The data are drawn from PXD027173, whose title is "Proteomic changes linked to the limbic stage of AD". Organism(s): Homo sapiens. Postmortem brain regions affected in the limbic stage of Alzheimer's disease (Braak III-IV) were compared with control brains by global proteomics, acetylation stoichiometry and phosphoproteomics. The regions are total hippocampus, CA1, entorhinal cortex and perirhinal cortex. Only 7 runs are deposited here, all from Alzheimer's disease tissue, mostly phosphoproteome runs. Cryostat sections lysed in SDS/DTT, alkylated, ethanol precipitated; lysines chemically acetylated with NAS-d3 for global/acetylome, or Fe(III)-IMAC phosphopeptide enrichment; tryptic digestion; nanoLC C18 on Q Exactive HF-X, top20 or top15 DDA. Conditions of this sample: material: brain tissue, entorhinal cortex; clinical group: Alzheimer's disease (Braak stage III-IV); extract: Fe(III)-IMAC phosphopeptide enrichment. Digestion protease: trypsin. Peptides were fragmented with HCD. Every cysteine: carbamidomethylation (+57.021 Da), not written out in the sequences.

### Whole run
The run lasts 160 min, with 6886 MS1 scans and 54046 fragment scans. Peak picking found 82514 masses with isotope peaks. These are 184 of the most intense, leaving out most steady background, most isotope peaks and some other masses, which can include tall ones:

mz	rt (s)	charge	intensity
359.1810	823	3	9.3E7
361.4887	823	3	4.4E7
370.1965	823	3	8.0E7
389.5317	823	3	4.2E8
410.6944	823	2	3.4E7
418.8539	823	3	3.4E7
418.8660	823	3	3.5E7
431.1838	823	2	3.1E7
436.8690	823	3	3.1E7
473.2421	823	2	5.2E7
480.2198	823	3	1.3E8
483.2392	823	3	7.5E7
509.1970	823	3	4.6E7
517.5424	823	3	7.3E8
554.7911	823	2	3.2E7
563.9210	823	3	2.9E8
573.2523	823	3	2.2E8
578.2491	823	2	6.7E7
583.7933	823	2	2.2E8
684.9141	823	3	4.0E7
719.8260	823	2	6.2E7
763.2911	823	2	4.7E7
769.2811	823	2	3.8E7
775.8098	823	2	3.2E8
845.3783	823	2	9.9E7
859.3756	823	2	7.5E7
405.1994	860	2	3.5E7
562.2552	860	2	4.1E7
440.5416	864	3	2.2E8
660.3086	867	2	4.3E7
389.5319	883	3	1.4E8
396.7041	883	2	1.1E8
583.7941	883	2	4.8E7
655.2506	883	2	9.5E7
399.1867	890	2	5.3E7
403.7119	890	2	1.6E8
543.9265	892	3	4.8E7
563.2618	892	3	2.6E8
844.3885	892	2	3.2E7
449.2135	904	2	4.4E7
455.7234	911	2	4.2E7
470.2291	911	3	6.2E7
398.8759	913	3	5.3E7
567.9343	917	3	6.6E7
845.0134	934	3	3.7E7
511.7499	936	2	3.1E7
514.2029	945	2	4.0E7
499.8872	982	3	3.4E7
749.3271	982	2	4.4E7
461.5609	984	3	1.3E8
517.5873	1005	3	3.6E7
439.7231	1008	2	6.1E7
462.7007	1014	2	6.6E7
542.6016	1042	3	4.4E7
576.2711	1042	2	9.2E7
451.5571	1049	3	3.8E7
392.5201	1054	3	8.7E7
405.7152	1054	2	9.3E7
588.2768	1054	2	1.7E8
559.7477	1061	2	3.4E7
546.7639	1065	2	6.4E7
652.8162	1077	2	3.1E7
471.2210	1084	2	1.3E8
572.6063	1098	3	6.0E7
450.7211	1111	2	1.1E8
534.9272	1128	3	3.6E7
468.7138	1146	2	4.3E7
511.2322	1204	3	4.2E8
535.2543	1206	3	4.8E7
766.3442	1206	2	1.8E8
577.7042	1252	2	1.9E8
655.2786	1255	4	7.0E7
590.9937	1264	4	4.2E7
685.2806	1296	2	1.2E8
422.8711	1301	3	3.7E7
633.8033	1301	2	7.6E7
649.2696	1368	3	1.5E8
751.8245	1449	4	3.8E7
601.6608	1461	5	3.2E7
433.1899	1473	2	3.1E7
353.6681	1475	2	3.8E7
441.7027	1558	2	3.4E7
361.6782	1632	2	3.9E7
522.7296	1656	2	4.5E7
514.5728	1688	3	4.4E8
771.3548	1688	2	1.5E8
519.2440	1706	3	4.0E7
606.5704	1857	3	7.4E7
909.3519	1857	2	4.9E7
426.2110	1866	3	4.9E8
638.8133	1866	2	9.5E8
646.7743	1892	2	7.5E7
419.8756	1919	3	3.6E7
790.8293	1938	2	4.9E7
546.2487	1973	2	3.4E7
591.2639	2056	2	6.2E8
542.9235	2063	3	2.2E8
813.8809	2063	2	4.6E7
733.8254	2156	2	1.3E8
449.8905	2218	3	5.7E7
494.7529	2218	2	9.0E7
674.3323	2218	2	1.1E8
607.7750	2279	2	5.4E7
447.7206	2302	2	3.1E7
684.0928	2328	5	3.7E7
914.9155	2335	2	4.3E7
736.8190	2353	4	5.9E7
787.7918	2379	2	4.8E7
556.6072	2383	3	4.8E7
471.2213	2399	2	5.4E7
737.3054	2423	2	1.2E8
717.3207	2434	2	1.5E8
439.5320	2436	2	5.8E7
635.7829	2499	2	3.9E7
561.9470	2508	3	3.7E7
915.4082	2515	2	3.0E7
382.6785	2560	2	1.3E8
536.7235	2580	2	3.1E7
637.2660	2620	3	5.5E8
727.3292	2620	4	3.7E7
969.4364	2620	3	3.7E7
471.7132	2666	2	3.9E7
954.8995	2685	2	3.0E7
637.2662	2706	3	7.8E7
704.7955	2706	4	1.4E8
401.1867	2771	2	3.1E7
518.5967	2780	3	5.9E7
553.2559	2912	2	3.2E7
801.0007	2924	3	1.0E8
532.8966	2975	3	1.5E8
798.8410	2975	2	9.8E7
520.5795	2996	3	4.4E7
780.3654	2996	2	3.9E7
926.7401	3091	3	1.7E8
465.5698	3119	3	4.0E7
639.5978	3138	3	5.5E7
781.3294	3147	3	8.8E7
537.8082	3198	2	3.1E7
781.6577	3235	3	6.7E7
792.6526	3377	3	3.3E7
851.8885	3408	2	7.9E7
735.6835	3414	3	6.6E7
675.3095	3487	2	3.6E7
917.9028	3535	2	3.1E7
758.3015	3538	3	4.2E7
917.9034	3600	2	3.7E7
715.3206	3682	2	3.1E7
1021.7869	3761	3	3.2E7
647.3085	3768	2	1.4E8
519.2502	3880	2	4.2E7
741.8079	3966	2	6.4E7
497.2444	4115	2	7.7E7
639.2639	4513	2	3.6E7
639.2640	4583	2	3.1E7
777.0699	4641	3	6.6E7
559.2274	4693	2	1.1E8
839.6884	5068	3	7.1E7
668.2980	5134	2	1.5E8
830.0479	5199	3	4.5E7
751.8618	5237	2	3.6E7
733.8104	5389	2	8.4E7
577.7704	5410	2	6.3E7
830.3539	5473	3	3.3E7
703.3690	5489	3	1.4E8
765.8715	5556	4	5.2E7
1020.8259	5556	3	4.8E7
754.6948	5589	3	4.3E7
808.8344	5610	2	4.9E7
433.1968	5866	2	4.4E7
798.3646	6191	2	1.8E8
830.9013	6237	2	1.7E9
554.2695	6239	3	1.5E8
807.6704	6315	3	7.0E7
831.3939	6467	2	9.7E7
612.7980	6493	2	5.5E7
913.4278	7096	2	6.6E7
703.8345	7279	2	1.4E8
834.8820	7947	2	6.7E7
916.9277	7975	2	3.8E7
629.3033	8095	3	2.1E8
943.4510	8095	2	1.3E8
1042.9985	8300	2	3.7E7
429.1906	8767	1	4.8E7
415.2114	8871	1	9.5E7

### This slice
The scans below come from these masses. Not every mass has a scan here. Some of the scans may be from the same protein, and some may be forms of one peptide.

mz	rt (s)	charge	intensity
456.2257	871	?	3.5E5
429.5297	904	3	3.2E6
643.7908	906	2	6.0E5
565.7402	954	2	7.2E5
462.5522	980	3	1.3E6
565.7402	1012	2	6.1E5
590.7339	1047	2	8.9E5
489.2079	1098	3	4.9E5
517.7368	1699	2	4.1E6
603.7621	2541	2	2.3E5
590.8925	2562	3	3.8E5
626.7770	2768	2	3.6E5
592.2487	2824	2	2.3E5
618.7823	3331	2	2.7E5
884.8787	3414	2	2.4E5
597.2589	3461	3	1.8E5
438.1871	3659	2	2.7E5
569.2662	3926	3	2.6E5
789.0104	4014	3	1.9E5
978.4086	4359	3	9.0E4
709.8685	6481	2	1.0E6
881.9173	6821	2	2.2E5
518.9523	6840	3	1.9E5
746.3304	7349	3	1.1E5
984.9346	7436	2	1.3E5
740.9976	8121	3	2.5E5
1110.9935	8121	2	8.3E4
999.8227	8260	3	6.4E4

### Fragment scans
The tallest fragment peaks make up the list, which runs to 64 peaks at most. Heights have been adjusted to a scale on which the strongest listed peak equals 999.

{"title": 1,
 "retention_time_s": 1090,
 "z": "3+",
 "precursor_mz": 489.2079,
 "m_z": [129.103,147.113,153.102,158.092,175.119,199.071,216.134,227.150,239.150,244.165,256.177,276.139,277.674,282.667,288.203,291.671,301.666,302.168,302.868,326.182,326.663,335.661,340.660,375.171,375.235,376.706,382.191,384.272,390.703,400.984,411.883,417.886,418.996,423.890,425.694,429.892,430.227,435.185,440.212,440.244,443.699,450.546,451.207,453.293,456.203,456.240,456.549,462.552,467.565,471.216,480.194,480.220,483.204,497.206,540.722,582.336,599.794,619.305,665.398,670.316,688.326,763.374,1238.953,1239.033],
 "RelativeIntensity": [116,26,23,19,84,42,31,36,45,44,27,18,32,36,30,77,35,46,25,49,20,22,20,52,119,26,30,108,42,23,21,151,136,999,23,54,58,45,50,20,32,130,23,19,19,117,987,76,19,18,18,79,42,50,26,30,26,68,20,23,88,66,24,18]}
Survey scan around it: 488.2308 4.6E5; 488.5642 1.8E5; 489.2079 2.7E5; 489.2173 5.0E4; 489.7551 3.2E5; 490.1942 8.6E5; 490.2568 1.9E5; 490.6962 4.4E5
Ions assigned: precursor-H3PO4³⁺ (456.549) | y(3) (375.235) | b(3) (384.272) | y(6)-H3PO4 (688.326) | y(1) (175.119) | b(5)-H3PO4²⁺ (291.671) | y(5) (619.305) | b(6)-H3PO4²⁺ (375.171) | b(8)-H3PO4²⁺ (497.206) | b(2)-NH3 (239.150) | precursor-H2O³⁺ (483.204) | b(4)-H3PO4²⁺ (227.150) | b(5)-H3PO4 (582.336) | y(2) (288.203) | b(2) (256.177) | b(9)-H3PO4²⁺ (540.722) | b(5)²⁺ (340.660) | y(1)-NH3 (158.092) | b(4)-H3PO4 (453.293) | b(4)²⁺ (276.139)
Rank 1: VRKS[Phospho]ES[Phospho]EDSIR (confidence 0.99)
Source protein: Sodium channel protein type 2 subunit alpha (SCN2A, Q99250)

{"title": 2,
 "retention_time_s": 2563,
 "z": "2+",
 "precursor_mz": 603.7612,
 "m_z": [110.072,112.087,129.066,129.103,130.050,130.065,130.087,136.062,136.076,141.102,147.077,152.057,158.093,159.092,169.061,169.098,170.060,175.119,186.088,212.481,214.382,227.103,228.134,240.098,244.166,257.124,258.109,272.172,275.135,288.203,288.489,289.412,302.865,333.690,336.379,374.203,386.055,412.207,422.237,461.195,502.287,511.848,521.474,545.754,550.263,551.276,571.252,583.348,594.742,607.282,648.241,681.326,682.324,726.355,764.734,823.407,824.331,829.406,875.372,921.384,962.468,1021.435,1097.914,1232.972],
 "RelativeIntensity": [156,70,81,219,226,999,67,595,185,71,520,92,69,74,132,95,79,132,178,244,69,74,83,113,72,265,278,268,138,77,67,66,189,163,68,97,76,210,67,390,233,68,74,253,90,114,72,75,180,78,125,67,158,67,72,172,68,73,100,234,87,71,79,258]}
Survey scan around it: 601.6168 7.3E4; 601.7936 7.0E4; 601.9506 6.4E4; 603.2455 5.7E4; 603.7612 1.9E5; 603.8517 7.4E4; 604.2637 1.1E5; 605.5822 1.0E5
Ions assigned: y(1) (147.077) | y(2)-NH3 (258.109) | y(2)-H2O (257.124) | y(1)-NH3 (130.050) | b(2) (186.088) | y(2) (275.135) | b(2)-NH3 (169.061) | y(3) (374.203) | b(10)-H3PO4 (962.468) | y(1)-H2O (129.066) | b(7)-H3PO4 (607.282) | y(9) (1021.435) | a(2) (158.093)
Rank 1: GQPS[Phospho]PSAQVQQ (confidence 0.70); alternatively GQPSPS[Phospho]AQVQQ (confidence 0.30)
Positional isomers that this scan does not fully resolve.
Source protein: Isoform Alpha-1 of Mitogen-activated protein kinase 10 (MAPK10, P53779-2)

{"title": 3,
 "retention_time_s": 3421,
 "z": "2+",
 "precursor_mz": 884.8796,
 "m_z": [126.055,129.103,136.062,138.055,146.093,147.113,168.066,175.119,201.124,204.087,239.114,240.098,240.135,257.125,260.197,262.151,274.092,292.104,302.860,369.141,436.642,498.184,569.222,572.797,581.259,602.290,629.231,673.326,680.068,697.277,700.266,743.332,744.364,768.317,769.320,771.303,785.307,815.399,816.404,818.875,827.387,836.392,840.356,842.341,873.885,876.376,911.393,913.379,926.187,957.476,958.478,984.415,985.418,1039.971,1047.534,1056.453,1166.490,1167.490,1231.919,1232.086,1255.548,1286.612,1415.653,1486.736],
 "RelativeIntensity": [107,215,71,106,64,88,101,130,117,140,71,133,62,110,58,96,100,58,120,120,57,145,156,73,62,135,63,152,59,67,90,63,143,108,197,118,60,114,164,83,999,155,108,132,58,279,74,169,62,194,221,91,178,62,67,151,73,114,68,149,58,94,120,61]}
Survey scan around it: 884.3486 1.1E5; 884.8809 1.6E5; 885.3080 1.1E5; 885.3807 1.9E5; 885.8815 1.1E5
Ions assigned: y(11)-H3PO4 M+1 (958.478) | y(11)-H3PO4 (957.476) | y(9) (913.379) | b(5)-NH3 (569.222) | y(7)-H3PO4 (673.326) | b(4)-NH3 (498.184) | y(8)-H3PO4 (744.364) | y(6)-H3PO4 (602.290) | b(2)-NH3 (240.098) | y(8) (842.341) | y(1) (175.119) | b(3)-NH3 (369.141) | y(7) (771.303) | y(9)-H3PO4 (815.399) | b(2) (257.125) | b(7)-NH3 (768.317) | y(2) (262.151) | y(10) (984.415) | y(6) (700.266) | y(12)-NH3 (1166.490) | b(2)-H2O (239.114) | b(6)-NH3 (697.277) | y(5) (629.231)
Rank 1: QQEEAQAAAAAAS[Phospho]AESR (confidence 0.80); alternatively QQEEAQAAAAAASAES[Phospho]R (confidence 0.20)
Positional isomers that this scan does not fully resolve.
Source protein: Sodium channel protein type 2 subunit alpha (SCN2A, Q99250)

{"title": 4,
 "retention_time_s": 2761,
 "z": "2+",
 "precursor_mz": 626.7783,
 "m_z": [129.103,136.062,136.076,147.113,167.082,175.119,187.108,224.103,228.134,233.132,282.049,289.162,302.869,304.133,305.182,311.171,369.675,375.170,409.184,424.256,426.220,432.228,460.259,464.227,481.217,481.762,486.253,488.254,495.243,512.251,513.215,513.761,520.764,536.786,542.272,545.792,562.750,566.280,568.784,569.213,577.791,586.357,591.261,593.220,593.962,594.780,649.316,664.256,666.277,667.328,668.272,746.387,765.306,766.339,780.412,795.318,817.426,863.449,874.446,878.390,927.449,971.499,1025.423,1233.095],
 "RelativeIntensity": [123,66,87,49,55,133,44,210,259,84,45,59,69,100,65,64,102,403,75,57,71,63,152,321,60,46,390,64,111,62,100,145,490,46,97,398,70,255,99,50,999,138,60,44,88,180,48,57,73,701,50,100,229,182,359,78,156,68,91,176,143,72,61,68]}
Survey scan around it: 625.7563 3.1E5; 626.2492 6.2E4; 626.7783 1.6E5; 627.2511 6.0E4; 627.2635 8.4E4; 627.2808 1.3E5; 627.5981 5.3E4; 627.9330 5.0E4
Ions assigned: precursor-H3PO4²⁺ (577.791) | y(6)-H3PO4 (667.328) | b(4) (375.170) | y(7)-H3PO4 (780.412) | y(8)-H3PO4²⁺ (464.227) | b(3) (228.134) | y(5)-H3PO4 (566.280) | y(6) (765.306) | precursor-CH4SO²⁺ (594.780) | y(7) (878.390) | a(5) (460.259) | y(9)-H3PO4²⁺ (513.761) | y(8)-H3PO4 (927.449) | y(1) (175.119) | y(4)-H3PO4 (495.243) | int(GVM[Oxidation]) (304.133) | y(8)²⁺ (513.215) | y(10)-H3PO4²⁺ (542.272) | y(3) (426.220) | y(9)²⁺ (562.750) | b(5) (488.254) | b(4)-CH4SO (311.171) | y(8) (1025.423) | y(8)-CH4SO²⁺ (481.217) | y(10)²⁺ (591.261) | y(2) (289.162) | y(5) (664.256) | b(5)-CH4SO (424.256) | y(4) (593.220)
Rank 1: AGVM[Oxidation]ITAS[Phospho]HNR (confidence 0.99)
Source protein: Glucose 1,6-bisphosphate synthase (PGM2L1, Q6PCE3)

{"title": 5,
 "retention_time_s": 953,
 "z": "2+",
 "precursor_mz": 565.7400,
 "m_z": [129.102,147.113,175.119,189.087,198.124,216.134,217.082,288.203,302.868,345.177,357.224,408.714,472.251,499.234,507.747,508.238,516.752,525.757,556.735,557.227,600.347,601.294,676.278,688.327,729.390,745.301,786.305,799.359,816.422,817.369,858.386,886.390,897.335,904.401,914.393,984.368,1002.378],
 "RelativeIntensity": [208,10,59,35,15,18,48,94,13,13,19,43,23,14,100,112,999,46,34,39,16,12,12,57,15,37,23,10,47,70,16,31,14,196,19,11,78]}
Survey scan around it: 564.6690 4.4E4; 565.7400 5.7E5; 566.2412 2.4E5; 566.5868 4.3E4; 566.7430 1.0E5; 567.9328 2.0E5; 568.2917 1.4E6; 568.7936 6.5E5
Ions assigned: precursor-H3PO4²⁺ (516.752) | y(8)-H3PO4 (904.401) | y(2) (288.203) | y(8) (1002.378) | y(7)-H3PO4 (817.369) | y(1) (175.119) | y(6)-H3PO4 (688.327) | int(SE) (217.082) | precursor-NH3²⁺ (557.227) | b(7)-H3PO4 (745.301) | int(SE-CO) (189.087) | precursor-H2O²⁺ (556.735) | y(4)-H3PO4 (472.251) | y(6) (786.305) | y(3)-H3PO4 (357.224) | b(2) (216.134) | b(8)-H3PO4 (858.386) | b(2)-H2O (198.124) | y(7)-H2O (897.335) | b(3) (345.177) | b(6) (676.278) | y(5)-H3PO4 (601.294) | y(8)-H2O (984.368)
Rank 1: KSESEDS[Phospho]IR (confidence 0.99)
Source protein: Sodium channel protein type 2 subunit alpha (SCN2A, Q99250) (or a close relative)

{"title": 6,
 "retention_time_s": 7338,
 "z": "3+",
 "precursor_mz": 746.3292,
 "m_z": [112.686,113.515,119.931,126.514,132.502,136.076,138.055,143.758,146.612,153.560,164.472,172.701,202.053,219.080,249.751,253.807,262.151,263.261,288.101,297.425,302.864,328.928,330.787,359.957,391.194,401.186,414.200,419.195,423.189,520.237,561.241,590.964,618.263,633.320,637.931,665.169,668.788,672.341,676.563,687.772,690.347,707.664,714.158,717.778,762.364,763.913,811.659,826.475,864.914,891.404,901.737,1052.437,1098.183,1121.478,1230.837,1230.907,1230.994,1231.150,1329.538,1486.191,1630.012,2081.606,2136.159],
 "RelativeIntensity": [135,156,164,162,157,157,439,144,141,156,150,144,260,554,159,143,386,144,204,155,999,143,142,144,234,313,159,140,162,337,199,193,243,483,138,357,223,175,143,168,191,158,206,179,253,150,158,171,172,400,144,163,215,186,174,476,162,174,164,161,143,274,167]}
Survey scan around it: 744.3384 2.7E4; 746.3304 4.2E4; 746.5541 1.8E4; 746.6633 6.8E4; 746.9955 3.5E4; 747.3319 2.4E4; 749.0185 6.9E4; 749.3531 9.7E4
Ions assigned: b(2) (219.080) | y(5) (633.320) | y(7) (891.404) | y(2) (262.151) | y(4) (520.237) | b(4)-H2O (401.186) | y(6) (762.364) | y(10)-H3PO4²⁺ (618.263) | y(3) (391.194) | y(11)-H3PO4²⁺ (668.788) | b(3)-H2O (288.101) | y(9)-H3PO4²⁺ (561.241) | b(7) (690.347) | y(9)-H3PO4 (1121.478) | y(11)²⁺ (717.778) | b(7)-H2O (672.341) | b(12)-NH3 (1329.538) | b(4) (419.195)
Rank 1: AM[Oxidation]SIASILTNT[Phospho]M[Oxidation]EELEESR (confidence 0.98)
Source protein: Sodium channel protein type 2 subunit alpha (SCN2A, Q99250)

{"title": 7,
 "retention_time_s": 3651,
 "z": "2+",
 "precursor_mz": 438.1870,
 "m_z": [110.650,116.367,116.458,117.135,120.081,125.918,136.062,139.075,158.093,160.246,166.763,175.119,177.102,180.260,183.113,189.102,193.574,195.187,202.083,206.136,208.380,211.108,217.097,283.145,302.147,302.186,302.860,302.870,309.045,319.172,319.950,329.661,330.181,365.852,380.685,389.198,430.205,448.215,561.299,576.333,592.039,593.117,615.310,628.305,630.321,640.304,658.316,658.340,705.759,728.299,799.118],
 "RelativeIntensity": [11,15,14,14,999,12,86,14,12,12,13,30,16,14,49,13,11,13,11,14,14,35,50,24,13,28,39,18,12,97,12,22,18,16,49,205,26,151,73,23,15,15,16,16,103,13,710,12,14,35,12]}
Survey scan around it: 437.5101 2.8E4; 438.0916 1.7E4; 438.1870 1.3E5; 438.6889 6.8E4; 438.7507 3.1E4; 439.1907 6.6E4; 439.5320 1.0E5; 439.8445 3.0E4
Ions assigned: Imm-F (120.081) | precursor-H3PO4²⁺ (389.198) | y(4) (448.215) | y(6)-H3PO4 (630.321) | y(3) (319.172) | y(5) (561.299) | b(2)-H3PO4 (217.097) | y(6) (728.299) | y(1) (175.119) | y(4)-H2O (430.205) | b(3)-H3PO4 (330.181) | y(3)-NH3 (302.147) | y(1)-NH3 (158.093)
Rank 1: FS[Phospho]LEGSR (confidence 0.99)
Source protein: Sodium channel protein type 2 subunit alpha (SCN2A, Q99250)

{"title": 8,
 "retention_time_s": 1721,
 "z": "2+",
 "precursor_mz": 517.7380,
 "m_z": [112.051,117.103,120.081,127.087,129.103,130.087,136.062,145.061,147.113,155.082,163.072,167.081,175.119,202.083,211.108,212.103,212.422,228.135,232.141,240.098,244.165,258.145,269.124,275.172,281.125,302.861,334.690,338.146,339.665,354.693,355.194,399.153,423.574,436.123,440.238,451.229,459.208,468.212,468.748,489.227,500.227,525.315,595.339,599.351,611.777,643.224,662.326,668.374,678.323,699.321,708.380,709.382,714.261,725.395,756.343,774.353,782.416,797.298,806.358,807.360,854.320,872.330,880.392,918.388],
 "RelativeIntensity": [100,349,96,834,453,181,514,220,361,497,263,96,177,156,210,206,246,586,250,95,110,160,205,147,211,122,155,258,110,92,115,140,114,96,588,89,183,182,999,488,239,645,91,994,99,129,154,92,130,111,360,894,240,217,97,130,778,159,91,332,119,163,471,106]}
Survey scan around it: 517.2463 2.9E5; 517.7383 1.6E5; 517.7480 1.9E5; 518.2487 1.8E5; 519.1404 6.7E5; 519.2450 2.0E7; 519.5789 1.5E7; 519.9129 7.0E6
Ions assigned: precursor-H3PO4²⁺ (468.748) | y(6) (599.351) | a(2) (127.087) | y(9)-H3PO4 (782.416) | y(10)-H3PO4²⁺ (440.238) | int(GGL) (228.135) | b(2) (155.082) | y(10)²⁺ (489.227) | y(9) (880.392) | y(1)-H2O (129.103) | y(1) (147.113) | b(5)-H3PO4 (338.146) | y(8)-H3PO4 (725.395) | b(3) (212.103) | b(4) (269.124) | y(1)-NH3 (130.087) | y(2)-NH3 (258.145) | y(7)-H3PO4²⁺ (334.690) | b(9)-H3PO4 (662.326) | y(2) (275.172) | b(5) (436.123) | y(7)-H3PO4 (668.374)
Rank 1: GPGGS[Phospho]PGGLQK (confidence 0.99)
Source protein: Protein phosphatase 1 regulatory subunit 14A (PPP1R14A, Q96A00)

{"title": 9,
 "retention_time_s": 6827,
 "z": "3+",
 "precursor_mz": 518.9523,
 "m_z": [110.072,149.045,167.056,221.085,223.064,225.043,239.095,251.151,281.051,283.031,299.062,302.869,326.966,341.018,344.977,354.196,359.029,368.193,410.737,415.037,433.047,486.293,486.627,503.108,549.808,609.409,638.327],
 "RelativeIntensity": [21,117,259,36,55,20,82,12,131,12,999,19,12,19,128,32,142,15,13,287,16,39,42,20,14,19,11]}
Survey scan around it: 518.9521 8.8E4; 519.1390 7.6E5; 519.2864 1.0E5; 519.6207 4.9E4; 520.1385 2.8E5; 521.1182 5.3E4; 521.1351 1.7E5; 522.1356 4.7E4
Ions assigned: precursor-H3PO4³⁺ M+1 (486.627) | precursor-H3PO4³⁺ (486.293) | Imm-H (110.072) | y(5) (609.409) | b(7)-H3PO4²⁺ (368.193) | b(10)-H3PO4²⁺ (549.808) | b(6)-H3PO4 (638.327)
Rank 1: DSRPLS[Phospho]PILHIVK (confidence 0.75); alternatively DS[Phospho]RPLSPILHIVK (confidence 0.15)
Positional isomers that this scan does not fully resolve.
Source protein: Protein transport protein Sec24B (SEC24B, O95487)

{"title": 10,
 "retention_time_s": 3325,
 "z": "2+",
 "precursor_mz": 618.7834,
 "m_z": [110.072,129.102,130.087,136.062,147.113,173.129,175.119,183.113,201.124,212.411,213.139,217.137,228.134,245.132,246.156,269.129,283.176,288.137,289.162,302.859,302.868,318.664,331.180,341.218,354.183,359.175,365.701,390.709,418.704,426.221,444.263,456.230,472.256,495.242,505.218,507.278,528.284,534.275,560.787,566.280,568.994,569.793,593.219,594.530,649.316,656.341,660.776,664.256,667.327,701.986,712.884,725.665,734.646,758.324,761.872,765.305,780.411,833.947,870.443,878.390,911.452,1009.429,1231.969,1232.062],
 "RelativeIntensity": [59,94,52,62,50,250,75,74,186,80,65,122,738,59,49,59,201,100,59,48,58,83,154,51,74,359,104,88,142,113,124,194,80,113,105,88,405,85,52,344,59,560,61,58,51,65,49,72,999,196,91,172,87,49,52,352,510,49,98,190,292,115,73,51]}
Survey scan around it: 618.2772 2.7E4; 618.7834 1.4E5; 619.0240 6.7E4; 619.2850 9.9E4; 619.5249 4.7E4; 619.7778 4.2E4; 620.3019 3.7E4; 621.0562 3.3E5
Against scan 4, this peptide measures about 15.99 Da lighter. The peaks in common include that scan's b(3), y(1), y(2), y(3), y(4), y(5), y(6) and y(7). Shifted by that mass, divided by the ion's charge: that scan's b(4) to 359.175, b(5) to 472.256, y(8) to 1009.429, y(8)²⁺ to 505.218.
Ions assigned: y(6)-H3PO4 (667.327) | b(3) (228.134) | precursor-H3PO4²⁺ (569.793) | y(7)-H3PO4 (780.411) | b(4) (359.175) | y(6) (765.305) | y(5)-H3PO4 (566.280) | y(8)-H3PO4 (911.452) | y(8)-H3PO4²⁺ (456.230) | y(7) (878.390) | a(4) (331.180) | a(5) (444.263) | int(MI-CO) (217.137) | y(8) (1009.429) | y(3) (426.221) | y(4)-H3PO4 (495.242) | y(8)²⁺ (505.218) | int(GVM) (288.137) | y(7)-H3PO4²⁺ (390.709) | y(10)-H3PO4²⁺ (534.275) | b(5) (472.256) | y(1) (175.119) | y(5) (664.256) | y(4) (593.219) | Imm-H (110.072) | y(2) (289.162) | int(MI) (245.132)
Rank 1: AGVMITAS[Phospho]HNR (confidence 0.99)
Source protein: Glucose 1,6-bisphosphate synthase (PGM2L1, Q6PCE3)

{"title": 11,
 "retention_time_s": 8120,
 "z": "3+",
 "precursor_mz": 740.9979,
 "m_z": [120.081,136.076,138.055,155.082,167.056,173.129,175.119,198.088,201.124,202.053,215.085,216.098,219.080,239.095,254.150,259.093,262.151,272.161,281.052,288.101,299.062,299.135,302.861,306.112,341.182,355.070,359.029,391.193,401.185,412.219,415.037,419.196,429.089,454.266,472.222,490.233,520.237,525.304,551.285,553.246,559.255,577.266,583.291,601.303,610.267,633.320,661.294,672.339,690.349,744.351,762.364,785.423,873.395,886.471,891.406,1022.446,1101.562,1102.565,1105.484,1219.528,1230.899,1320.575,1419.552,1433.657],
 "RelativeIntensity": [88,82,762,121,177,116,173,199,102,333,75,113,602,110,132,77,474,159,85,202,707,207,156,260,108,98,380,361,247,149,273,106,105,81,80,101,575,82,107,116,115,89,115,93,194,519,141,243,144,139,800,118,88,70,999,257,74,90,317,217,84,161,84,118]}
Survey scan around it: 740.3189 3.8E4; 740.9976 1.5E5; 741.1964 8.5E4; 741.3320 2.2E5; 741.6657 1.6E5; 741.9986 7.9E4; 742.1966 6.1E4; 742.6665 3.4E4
Against scan 6, this peptide measures about 15.99 Da lighter. Recurring here: that scan's b(4), b(7), y(2), y(3), y(4), y(5), y(6) and y(7).
Ions assigned: y(7) (891.406) | y(6) (762.364) | b(2) (219.080) | y(4) (520.237) | y(5) (633.320) | y(2) (262.151) | y(3) (391.193) | y(9)-H3PO4 (1105.484) | b(3) (306.112) | y(8) (1022.446) | b(4)-H2O (401.185) | b(7)-H2O (672.339) | y(10)-H3PO4 (1219.528) | b(3)-H2O (288.101) | int(TN-H2O) (198.088) | y(10)-H3PO4²⁺ (610.267) | y(1) (175.119) | y(11)-H3PO4 (1320.575) | int(SIA) (272.161) | b(7) (690.349) | y(6)-H2O (744.351) | int(SIA-H2O) (254.150) | b(2)-CH4SO (155.082) | b(8)-H2O (785.423) | y(12)-H3PO4 (1433.657) | y(9)-H3PO4²⁺ (553.246) | int(SI-CO) (173.129) | b(6)-H2O (559.255) | int(TN) (216.098) | b(4) (419.196) | int(SI) (201.124) | b(5) (490.233) | b(11)-H3PO4 M+1 (1102.565) | b(6) (577.266) | y(7)-H2O (873.395) | b(5)-H2O (472.222) | int(EE) (259.093) | b(11)-H3PO4 (1101.562) | b(9)-H2O (886.471)
Rank 1: AM[Oxidation]SIASILTNT[Phospho]MEELEESR (confidence 0.99)
Source protein: Sodium channel protein type 2 subunit alpha (SCN2A, Q99250)

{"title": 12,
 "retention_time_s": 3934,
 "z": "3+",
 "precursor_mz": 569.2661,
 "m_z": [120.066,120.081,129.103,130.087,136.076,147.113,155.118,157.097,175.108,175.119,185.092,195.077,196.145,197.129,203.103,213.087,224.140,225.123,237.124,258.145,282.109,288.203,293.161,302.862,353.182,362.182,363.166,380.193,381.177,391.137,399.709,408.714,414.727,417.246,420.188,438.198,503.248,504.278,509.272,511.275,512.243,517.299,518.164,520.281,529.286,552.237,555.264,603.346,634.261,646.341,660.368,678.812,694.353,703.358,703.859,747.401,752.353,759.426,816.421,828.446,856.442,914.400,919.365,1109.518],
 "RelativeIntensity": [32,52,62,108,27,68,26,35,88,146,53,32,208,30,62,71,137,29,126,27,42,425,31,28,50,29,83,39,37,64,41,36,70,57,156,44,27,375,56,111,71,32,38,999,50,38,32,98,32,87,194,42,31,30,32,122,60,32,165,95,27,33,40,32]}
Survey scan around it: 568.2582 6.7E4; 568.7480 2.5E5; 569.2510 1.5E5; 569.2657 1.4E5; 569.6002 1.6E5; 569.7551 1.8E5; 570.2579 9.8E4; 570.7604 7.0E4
Ions assigned: y(2) (288.203) | y(7)-NH3 (816.421) | y(1) (175.119) | a(2) (175.108) | b(2) (203.103) | y(12)²⁺ (752.353) | b(2)-H2O (185.092) | Imm-F (120.081) | y(11)²⁺ (678.812) | y(7)-NH3²⁺ (408.714) | y(12)-H3PO4²⁺ M+1 (703.859) | y(12)-H3PO4²⁺ (703.358)
Rank 1: TTFS[Phospho]ENLSSKQDIR (confidence 0.35); alternatively TTFSENLS[Phospho]SKQDIR (confidence 0.30); alternatively TTFSENLSS[Phospho]KQDIR (confidence 0.25)
Positional isomers that this scan does not fully resolve.
Source protein: Bridge-like lipid transfer protein family member 1 (BLTP1, Q2LD37)

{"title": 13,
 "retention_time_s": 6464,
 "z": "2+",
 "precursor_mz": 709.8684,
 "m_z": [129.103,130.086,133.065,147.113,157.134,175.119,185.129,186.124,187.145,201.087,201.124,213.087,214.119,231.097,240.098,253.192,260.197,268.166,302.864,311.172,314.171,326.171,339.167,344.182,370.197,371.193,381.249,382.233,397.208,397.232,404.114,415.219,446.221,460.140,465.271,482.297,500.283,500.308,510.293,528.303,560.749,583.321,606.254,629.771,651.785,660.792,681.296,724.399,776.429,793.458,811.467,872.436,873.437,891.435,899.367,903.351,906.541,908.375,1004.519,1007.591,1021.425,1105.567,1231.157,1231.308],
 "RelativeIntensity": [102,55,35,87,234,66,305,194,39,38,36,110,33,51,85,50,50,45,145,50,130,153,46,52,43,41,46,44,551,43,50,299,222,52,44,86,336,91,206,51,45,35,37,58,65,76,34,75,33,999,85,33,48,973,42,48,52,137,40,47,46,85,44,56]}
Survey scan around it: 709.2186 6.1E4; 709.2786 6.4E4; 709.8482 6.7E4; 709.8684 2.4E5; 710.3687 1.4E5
Ions assigned: y(7)-H3PO4 (793.458) | y(7) (891.435) | b(4)-H2O (397.208) | y(4) (500.283) | b(2) (185.129) | b(4) (415.219) | a(2) (157.134) | y(7)²⁺ (446.221) | b(5)-H2O (510.293) | int(PVE) (326.171) | b(3) (314.171) | int(ET-H2O) (213.087) | a(5) (500.308) | y(9) (1105.567) | y(1) (175.119) | int(LET) (344.182) | y(8)-H3PO4 (906.541) | int(ET) (231.097) | b(5) (528.303) | y(9)-H3PO4 (1007.591) | y(7)-H3PO4²⁺ (397.232) | y(8) (1004.519) | y(5)-H3PO4 (583.321) | y(5) (681.296)
Rank 1: ALETIPIT[Phospho]PVER (confidence 0.99)
Source protein: Bridge-like lipid transfer protein family member 1 (BLTP1, Q2LD37)

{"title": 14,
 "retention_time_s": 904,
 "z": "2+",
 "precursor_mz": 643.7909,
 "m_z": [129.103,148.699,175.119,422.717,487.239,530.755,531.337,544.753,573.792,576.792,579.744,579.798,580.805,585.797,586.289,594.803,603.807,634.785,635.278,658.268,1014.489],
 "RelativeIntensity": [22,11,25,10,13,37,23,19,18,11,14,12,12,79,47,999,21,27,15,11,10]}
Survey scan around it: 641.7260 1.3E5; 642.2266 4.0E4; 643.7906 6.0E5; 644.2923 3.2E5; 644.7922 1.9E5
Ions assigned: precursor-H3PO4²⁺ (594.803) | y(9)-H3PO4²⁺ (530.755) | precursor-H2O²⁺ (634.785) | y(1) (175.119) | y(4) (531.337) | precursor-NH3²⁺ (635.278) | y(9)²⁺ (579.744) | y(8)-H3PO4²⁺ (487.239) | b(6)-H3PO4 (658.268) | y(7)-H3PO4²⁺ (422.717) | b(9)-H3PO4 (1014.489)
Rank 1: KSES[Phospho]EDSIRR (confidence 0.95)
Source protein: Sodium channel protein type 2 subunit alpha (SCN2A, Q99250) (or a close relative)

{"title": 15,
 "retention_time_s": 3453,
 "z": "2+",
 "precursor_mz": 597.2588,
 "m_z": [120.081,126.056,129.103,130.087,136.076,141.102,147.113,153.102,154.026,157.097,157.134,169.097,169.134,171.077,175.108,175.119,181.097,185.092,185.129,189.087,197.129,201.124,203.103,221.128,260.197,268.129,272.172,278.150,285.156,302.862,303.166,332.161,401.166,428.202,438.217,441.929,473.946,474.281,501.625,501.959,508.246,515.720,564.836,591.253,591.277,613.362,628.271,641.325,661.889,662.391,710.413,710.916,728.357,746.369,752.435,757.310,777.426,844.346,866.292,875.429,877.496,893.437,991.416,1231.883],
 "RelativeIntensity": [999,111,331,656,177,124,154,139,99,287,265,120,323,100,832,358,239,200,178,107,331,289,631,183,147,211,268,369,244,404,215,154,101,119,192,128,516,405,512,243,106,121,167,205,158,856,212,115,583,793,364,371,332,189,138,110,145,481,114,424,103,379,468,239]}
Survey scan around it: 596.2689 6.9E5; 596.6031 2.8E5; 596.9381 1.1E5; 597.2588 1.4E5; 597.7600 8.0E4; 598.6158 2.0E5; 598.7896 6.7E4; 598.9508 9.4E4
Ions assigned: Imm-F (120.081) | a(2) (175.108) | y(1)-NH3 (130.087) | b(2) (203.103) | y(7) (844.346) | y(8) (991.416) | y(8)-H3PO4 (893.437) | y(1)-H2O (129.103) | y(3)-H3PO4 (303.166) | y(5) (628.271) | b(2)-H2O (185.092) | y(7)-H3PO4 (746.369) | y(1) (147.113) | b(3)-H2O (332.161) | y(6) (757.310)
Rank 1: TTFSENLSS[Phospho]K (confidence 0.50); alternatively TTFSENLS[Phospho]SK (confidence 0.45)
Positional isomers that this scan does not fully resolve.
Source protein: Bridge-like lipid transfer protein family member 1 (BLTP1, Q2LD37)

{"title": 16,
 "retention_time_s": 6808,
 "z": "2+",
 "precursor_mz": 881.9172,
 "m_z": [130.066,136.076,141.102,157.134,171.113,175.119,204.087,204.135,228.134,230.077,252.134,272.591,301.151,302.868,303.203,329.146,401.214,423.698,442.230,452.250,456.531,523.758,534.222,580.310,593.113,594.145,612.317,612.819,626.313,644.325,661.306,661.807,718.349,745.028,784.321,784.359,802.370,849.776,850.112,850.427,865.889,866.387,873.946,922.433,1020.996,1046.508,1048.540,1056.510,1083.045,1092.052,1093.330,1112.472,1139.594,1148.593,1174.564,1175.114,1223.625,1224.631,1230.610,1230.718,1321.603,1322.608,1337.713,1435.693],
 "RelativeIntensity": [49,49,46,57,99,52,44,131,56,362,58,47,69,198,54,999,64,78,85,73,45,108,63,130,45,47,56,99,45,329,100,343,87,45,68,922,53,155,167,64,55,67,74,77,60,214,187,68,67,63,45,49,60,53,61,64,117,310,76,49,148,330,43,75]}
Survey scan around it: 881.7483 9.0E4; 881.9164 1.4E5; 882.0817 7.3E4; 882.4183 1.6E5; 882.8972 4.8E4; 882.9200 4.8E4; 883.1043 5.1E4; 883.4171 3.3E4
Ions assigned: b(3) (329.146) | b(2) (230.077) | y(6) (644.325) | y(12) (1321.603) | y(2) (204.135) | y(12)-H3PO4 (1223.625) | y(12)²⁺ (661.306) | b(4) (442.230) | a(3) (301.151) | y(12)-H3PO4²⁺ (612.317) | y(3) (303.203) | y(6)-H2O (626.313)
Rank 1: NDVLPLSNS[Phospho]VPEDVGK (confidence 0.50); alternatively NDVLPLS[Phospho]NSVPEDVGK (confidence 0.40)
Positional isomers that this scan does not fully resolve.
Source protein: Small glutamine-rich tetratricopeptide repeat-containing protein beta (SGTB, Q96EQ0)

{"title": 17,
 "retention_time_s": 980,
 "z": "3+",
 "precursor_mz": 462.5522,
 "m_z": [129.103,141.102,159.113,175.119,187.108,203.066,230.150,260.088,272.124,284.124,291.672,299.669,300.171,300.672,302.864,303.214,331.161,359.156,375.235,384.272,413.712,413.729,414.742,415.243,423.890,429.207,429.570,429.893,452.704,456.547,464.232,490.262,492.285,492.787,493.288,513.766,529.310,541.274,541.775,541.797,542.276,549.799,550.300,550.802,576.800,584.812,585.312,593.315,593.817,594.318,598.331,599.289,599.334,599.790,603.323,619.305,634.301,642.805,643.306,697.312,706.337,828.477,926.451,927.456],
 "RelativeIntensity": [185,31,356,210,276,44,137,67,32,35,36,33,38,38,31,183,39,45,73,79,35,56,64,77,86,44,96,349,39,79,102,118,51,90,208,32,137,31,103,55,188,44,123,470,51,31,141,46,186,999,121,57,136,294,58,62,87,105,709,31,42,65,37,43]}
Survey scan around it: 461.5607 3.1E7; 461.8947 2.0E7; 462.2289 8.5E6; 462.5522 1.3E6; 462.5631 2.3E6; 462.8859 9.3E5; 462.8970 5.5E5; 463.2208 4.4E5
Relative to scan 1, the neutral mass is about 79.97 Da lighter. The peaks in common include that scan's b(3), y(1), y(3) and y(5).
Ions assigned: precursor-H3PO4³⁺ (429.893) | y(1) (175.119) | y(4) (490.262) | b(3) (384.272) | precursor-H2O³⁺ (456.547) | y(3) (375.235) | y(5) (619.305) | y(6) (706.337) | y(8)-H3PO4²⁺ (452.704) | b(5)-H3PO4²⁺ (291.672)
Rank 1: VRKS[Phospho]ESEDSIR (confidence 0.90)
Source protein: Sodium channel protein type 2 subunit alpha (SCN2A, Q99250)

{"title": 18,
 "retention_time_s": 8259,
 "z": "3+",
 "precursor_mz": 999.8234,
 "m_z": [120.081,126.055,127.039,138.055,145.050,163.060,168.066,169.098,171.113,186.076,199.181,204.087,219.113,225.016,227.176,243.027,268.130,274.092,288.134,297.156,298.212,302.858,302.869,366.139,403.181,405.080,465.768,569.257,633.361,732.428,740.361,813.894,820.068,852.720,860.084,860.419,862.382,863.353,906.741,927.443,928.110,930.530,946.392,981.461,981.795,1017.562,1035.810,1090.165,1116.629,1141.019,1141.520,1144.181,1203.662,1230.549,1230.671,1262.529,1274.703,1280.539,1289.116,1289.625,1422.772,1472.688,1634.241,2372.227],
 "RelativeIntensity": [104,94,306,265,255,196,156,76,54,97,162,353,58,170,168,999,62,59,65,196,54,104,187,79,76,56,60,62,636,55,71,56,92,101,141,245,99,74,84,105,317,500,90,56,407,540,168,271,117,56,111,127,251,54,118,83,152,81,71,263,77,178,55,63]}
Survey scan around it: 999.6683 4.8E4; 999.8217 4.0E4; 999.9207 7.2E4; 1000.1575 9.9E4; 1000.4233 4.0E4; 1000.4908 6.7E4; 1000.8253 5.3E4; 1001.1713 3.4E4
Ions assigned: y(5) (633.361) | y(9) (1017.562) | y(8) (930.530) | y(24)-NH3²⁺ (1289.625) | y(11) (1203.662) | int(PAQ) (297.156) | y(12) (1274.703) | y(10) (1116.629) | Imm-F (120.081) | b(9)-H2O (946.392) | b(12)-H2O (1262.529) | b(12) (1280.539) | b(4) (403.181) | b(2)-H2O (169.098) | b(8) (863.353) | b(6)-H3PO4 (569.257) | y(8)²⁺ (465.768) | y(6) (732.428)
Rank 1: VSESPS[Phospho]PVTTNTPAQFASVSPTVPEFLK (confidence 0.80); alternatively VSES[Phospho]PSPVTTNTPAQFASVSPTVPEFLK (confidence 0.05)
Positional isomers that this scan does not fully resolve.
Source protein: Myocardin-related transcription factor B (MRTFB, Q9ULH7)

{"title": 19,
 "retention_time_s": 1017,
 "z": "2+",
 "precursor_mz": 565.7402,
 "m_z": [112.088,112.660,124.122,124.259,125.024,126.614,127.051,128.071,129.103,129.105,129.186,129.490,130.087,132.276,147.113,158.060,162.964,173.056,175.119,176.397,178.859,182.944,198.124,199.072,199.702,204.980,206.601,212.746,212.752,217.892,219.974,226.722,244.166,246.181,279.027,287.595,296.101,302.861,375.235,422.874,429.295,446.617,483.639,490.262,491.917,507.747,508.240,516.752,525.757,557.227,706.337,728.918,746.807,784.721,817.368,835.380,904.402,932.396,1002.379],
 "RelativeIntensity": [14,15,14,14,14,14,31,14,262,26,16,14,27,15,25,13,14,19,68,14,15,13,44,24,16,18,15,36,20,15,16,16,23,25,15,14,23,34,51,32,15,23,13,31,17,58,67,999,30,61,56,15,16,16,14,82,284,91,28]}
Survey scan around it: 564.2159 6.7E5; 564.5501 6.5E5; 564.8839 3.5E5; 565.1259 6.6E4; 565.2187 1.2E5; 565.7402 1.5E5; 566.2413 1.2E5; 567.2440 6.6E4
Compared with scan 17, this peptide measures about 255.17 Da lighter. Shared peaks include that scan's y(1), y(3), y(4) and y(6).
Ions assigned: precursor-H3PO4²⁺ (516.752) | y(8)-H3PO4 (904.402) | y(7) (835.380) | y(1) (175.119) | precursor-NH3²⁺ (557.227) | y(6) (706.337) | y(3) (375.235) | b(2)-H3PO4 (198.124) | y(4) (490.262) | y(8) (1002.379) | b(2) (296.101) | y(7)-H2O (817.368) | Imm-R-NH3 (112.088)
Rank 1: KS[Phospho]ESEDSIR (confidence 0.99)
Source protein: Sodium channel protein type 2 subunit alpha (SCN2A, Q99250) (or a close relative)

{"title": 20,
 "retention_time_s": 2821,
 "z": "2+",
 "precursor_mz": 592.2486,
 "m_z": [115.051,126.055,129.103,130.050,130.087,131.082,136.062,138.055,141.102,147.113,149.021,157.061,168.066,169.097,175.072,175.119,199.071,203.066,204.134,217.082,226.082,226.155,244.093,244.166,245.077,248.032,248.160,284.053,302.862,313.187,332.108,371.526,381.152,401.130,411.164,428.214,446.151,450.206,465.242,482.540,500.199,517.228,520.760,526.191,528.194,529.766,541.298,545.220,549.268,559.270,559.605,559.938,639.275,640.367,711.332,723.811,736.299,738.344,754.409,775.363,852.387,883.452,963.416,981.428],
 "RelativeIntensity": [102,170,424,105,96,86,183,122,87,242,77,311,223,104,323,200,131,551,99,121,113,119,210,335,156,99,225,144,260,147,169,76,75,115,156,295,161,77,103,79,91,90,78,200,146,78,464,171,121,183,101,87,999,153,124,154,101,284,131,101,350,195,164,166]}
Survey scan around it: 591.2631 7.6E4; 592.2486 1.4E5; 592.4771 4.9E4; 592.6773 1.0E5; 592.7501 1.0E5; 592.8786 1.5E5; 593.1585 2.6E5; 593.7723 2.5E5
Ions assigned: y(5) (639.275) | b(2) (203.066) | y(5)-H3PO4 (541.298) | y(1)-H2O (129.103) | y(7) (852.387) | y(2) (244.166) | a(2) (175.072) | y(4)-H3PO4 (428.214) | y(6) (738.344) | y(1) (147.113) | int(EN) (244.093) | y(4) (526.191) | y(8)-H3PO4 (883.452) | b(5) (545.220) | b(3) (332.108) | y(8) (981.428) | y(8)-H2O (963.416) | b(4) (446.151) | y(3) (411.164) | int(DE) (245.077) | y(6)-H3PO4 (640.367) | y(3)-H3PO4 (313.187) | b(5)-NH3 (528.194) | y(7)-H3PO4 (754.409) | int(DE-CO) (217.082) | y(2)-H2O (226.155) | int(EN-H2O) (226.082) | y(1)-NH3 (130.087) | a(5) (517.228)
Rank 1: SDENVLDS[Phospho]PK (confidence 0.99)
Source protein: Bridge-like lipid transfer protein family member 1 (BLTP1, Q2LD37)

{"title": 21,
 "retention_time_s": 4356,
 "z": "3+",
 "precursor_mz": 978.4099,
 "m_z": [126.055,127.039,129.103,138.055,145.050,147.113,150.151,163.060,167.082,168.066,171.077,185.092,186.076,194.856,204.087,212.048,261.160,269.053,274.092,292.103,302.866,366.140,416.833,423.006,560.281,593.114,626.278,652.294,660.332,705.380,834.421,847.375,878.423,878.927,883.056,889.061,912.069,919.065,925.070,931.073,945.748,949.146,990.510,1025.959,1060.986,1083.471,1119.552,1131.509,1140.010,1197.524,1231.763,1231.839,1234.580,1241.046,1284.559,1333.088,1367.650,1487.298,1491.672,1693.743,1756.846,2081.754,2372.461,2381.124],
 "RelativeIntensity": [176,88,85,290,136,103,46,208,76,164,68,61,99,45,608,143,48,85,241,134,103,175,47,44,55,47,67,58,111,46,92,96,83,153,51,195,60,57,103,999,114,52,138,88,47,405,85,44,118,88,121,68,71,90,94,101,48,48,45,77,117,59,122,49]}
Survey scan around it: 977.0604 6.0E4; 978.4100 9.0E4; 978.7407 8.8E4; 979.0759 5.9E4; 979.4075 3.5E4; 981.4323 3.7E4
Ions assigned: y(20)²⁺ (1083.471) | y(25)³⁺ (889.061) | y(9) (990.510) | y(21)²⁺ (1140.010) | precursor-H3PO4³⁺ (945.748) | y(1) (147.113) | y(25)²⁺ (1333.088) | y(15)²⁺ (847.375) | y(24)²⁺ (1284.559) | y(7) (834.421) | y(23)²⁺ (1241.046) | y(19)²⁺ (1025.959) | y(22)²⁺ (1197.524) | y(1)-H2O (129.103) | b(2) (269.053) | y(10) (1119.552) | y(15) (1693.743) | y(11) (1234.580) | b(2)-H3PO4 (171.077) | y(10)²⁺ (560.281) | y(6) (705.380) | y(13) (1491.672) | y(21)-NH3²⁺ (1131.509)
Rank 1: T[Phospho]SPSSDLN[Deamidated]GNSVSDEQDEGVESDDLKK (confidence 0.90)
Source protein: Bridge-like lipid transfer protein family member 1 (BLTP1, Q2LD37)

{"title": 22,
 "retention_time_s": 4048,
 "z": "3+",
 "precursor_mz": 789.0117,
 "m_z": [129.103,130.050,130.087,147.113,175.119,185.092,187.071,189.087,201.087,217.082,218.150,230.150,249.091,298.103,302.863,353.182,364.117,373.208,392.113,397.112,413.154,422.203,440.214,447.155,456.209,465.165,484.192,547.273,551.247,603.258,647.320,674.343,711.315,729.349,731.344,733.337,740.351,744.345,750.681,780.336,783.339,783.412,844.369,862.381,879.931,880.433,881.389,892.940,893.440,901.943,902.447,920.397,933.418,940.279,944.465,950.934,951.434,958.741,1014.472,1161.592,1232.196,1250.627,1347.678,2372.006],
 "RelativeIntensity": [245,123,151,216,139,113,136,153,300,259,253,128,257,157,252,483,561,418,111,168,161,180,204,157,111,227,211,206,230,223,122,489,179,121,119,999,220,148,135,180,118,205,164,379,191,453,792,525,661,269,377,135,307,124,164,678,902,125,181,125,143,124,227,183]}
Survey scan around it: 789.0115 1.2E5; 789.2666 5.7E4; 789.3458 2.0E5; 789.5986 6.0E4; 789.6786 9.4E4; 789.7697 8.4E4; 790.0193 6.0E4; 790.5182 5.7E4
Ions assigned: y(17)²⁺ M+1 (951.434) | y(17)²⁺ (950.934) | b(3) (364.117) | y(12)²⁺ (674.343) | y(3) (373.208) | y(17)-H3PO4²⁺ M+1 (902.447) | y(17)-H3PO4²⁺ (901.943) | b(2) (217.082) | y(1)-H2O (129.103) | y(12) (1347.678) | b(4) (465.165) | y(1) (147.113) | b(4)-H2O (447.155) | a(2) (189.087) | y(1)-NH3 (130.087) | y(11) (1250.627) | precursor-NH3³⁺ (783.339)
Rank 1: TDM[Oxidation]TPSTTS[Phospho]PPSYDSVTKPEK (confidence 0.60); alternatively TDM[Oxidation]TPST[Phospho]TSPPSYDSVTKPEK (confidence 0.10); alternatively TDM[Oxidation]TPS[Phospho]TTSPPSYDSVTKPEK (confidence 0.10); alternatively TDM[Oxidation]TPSTT[Phospho]SPPSYDSVTKPEK (confidence 0.05)
Positional isomers that this scan does not fully resolve.
Source protein: Sodium channel protein type 2 subunit alpha (SCN2A, Q99250)

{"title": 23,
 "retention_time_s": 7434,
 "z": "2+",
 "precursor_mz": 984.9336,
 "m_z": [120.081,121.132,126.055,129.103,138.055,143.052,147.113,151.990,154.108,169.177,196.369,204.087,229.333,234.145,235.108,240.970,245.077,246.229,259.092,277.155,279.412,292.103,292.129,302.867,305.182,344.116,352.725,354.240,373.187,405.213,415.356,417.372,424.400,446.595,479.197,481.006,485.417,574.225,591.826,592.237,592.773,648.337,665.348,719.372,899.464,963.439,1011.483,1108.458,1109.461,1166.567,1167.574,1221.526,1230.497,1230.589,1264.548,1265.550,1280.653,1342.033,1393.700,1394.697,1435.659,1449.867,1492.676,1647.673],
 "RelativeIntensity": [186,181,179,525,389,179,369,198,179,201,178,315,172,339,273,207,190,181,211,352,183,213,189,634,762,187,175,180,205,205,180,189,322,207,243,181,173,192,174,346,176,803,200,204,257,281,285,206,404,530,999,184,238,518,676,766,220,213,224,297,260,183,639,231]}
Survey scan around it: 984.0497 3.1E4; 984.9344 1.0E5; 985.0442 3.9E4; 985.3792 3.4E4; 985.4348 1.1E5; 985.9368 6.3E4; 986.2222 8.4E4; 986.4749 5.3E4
Ions assigned: y(12) M+1 (1265.550) | y(3) (305.182) | y(12) (1264.548) | y(12)-H3PO4 (1166.567) | y(1)-H2O (129.103) | y(1) (147.113) | b(7) (592.237) | y(2) (234.145) | y(15)-H3PO4 M+1 (1394.697) | a(2) (235.108) | y(15)-H3PO4 (1393.700) | y(10) (1108.458) | y(7) (665.348) | b(7)-H2O (574.225) | int(FSG) (292.129) | Imm-F (120.081)
Rank 1: DFSGAGGIGVFS[Phospho]ESSSVASK (confidence 0.80)
Source protein: Sodium channel protein type 2 subunit alpha (SCN2A, Q99250), if the peptide is right

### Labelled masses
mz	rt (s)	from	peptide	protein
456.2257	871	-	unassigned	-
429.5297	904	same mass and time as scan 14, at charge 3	KSES[Phospho]EDSIRR	SCN2A (or a close relative)
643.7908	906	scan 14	KSES[Phospho]EDSIRR	SCN2A (or a close relative)
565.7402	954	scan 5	KSESEDS[Phospho]IR	SCN2A (or a close relative)
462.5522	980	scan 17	VRKS[Phospho]ESEDSIR	SCN2A
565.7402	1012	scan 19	KS[Phospho]ESEDSIR	SCN2A (or a close relative)
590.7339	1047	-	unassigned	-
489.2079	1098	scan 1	VRKS[Phospho]ES[Phospho]EDSIR	SCN2A
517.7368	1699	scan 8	GPGGS[Phospho]PGGLQK	PPP1R14A
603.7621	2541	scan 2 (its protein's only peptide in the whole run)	GQPS[Phospho]PSAQVQQ (site uncertain)	MAPK10 (rests on one peptide)
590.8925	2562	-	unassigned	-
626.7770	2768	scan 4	AGVM[Oxidation]ITAS[Phospho]HNR	PGM2L1
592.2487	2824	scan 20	SDENVLDS[Phospho]PK	BLTP1
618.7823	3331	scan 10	AGVMITAS[Phospho]HNR	PGM2L1
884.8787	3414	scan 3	QQEEAQAAAAAAS[Phospho]AESR (site uncertain)	SCN2A
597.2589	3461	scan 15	TTFSENLSS[Phospho]K (site uncertain)	BLTP1
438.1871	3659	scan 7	FS[Phospho]LEGSR	SCN2A
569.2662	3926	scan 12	TTFS[Phospho]ENLSSKQDIR (site uncertain)	BLTP1
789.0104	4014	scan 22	TDM[Oxidation]TPSTTS[Phospho]PPSYDSVTKPEK (site uncertain)	SCN2A
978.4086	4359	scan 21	T[Phospho]SPSSDLN[Deamidated]GNSVSDEQDEGVESDDLKK	BLTP1
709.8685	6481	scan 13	ALETIPIT[Phospho]PVER	BLTP1
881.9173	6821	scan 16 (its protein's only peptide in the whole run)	NDVLPLSNS[Phospho]VPEDVGK (site uncertain)	SGTB (rests on one peptide)
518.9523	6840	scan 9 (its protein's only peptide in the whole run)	DSRPLS[Phospho]PILHIVK (site uncertain)	SEC24B (rests on one peptide)
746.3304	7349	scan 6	AM[Oxidation]SIASILTNT[Phospho]M[Oxidation]EELEESR	SCN2A
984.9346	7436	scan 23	DFSGAGGIGVFS[Phospho]ESSSVASK (uncertain)	SCN2A, if the peptide is right
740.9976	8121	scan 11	AM[Oxidation]SIASILTNT[Phospho]MEELEESR	SCN2A
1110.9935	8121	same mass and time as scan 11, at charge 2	AM[Oxidation]SIASILTNT[Phospho]MEELEESR	SCN2A
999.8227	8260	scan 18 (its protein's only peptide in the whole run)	VSESPS[Phospho]PVTTNTPAQFASVSPTVPEFLK (site uncertain)	MRTFB (rests on one peptide)

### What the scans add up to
- Scans 1, 3, 5, 6, 7, 11, 14, 17, 19 and 22: 7 peptides of Sodium channel protein type 2 subunit alpha (SCN2A, Q99250). These scans cover residues 456-472, 523-534, 539-545, 704-722 and 1963-1983 of its 2005 residues. 2 of the peptides could also come from a close relative. Scan 23 may belong here too.
- Scans 12, 13, 15, 20 and 21: 5 peptides of Bridge-like lipid transfer protein family member 1 (BLTP1, Q2LD37). These scans cover residues 1348-1357, 1674-1687, 1959-1985 and 3989-4000 of its 5005 residues.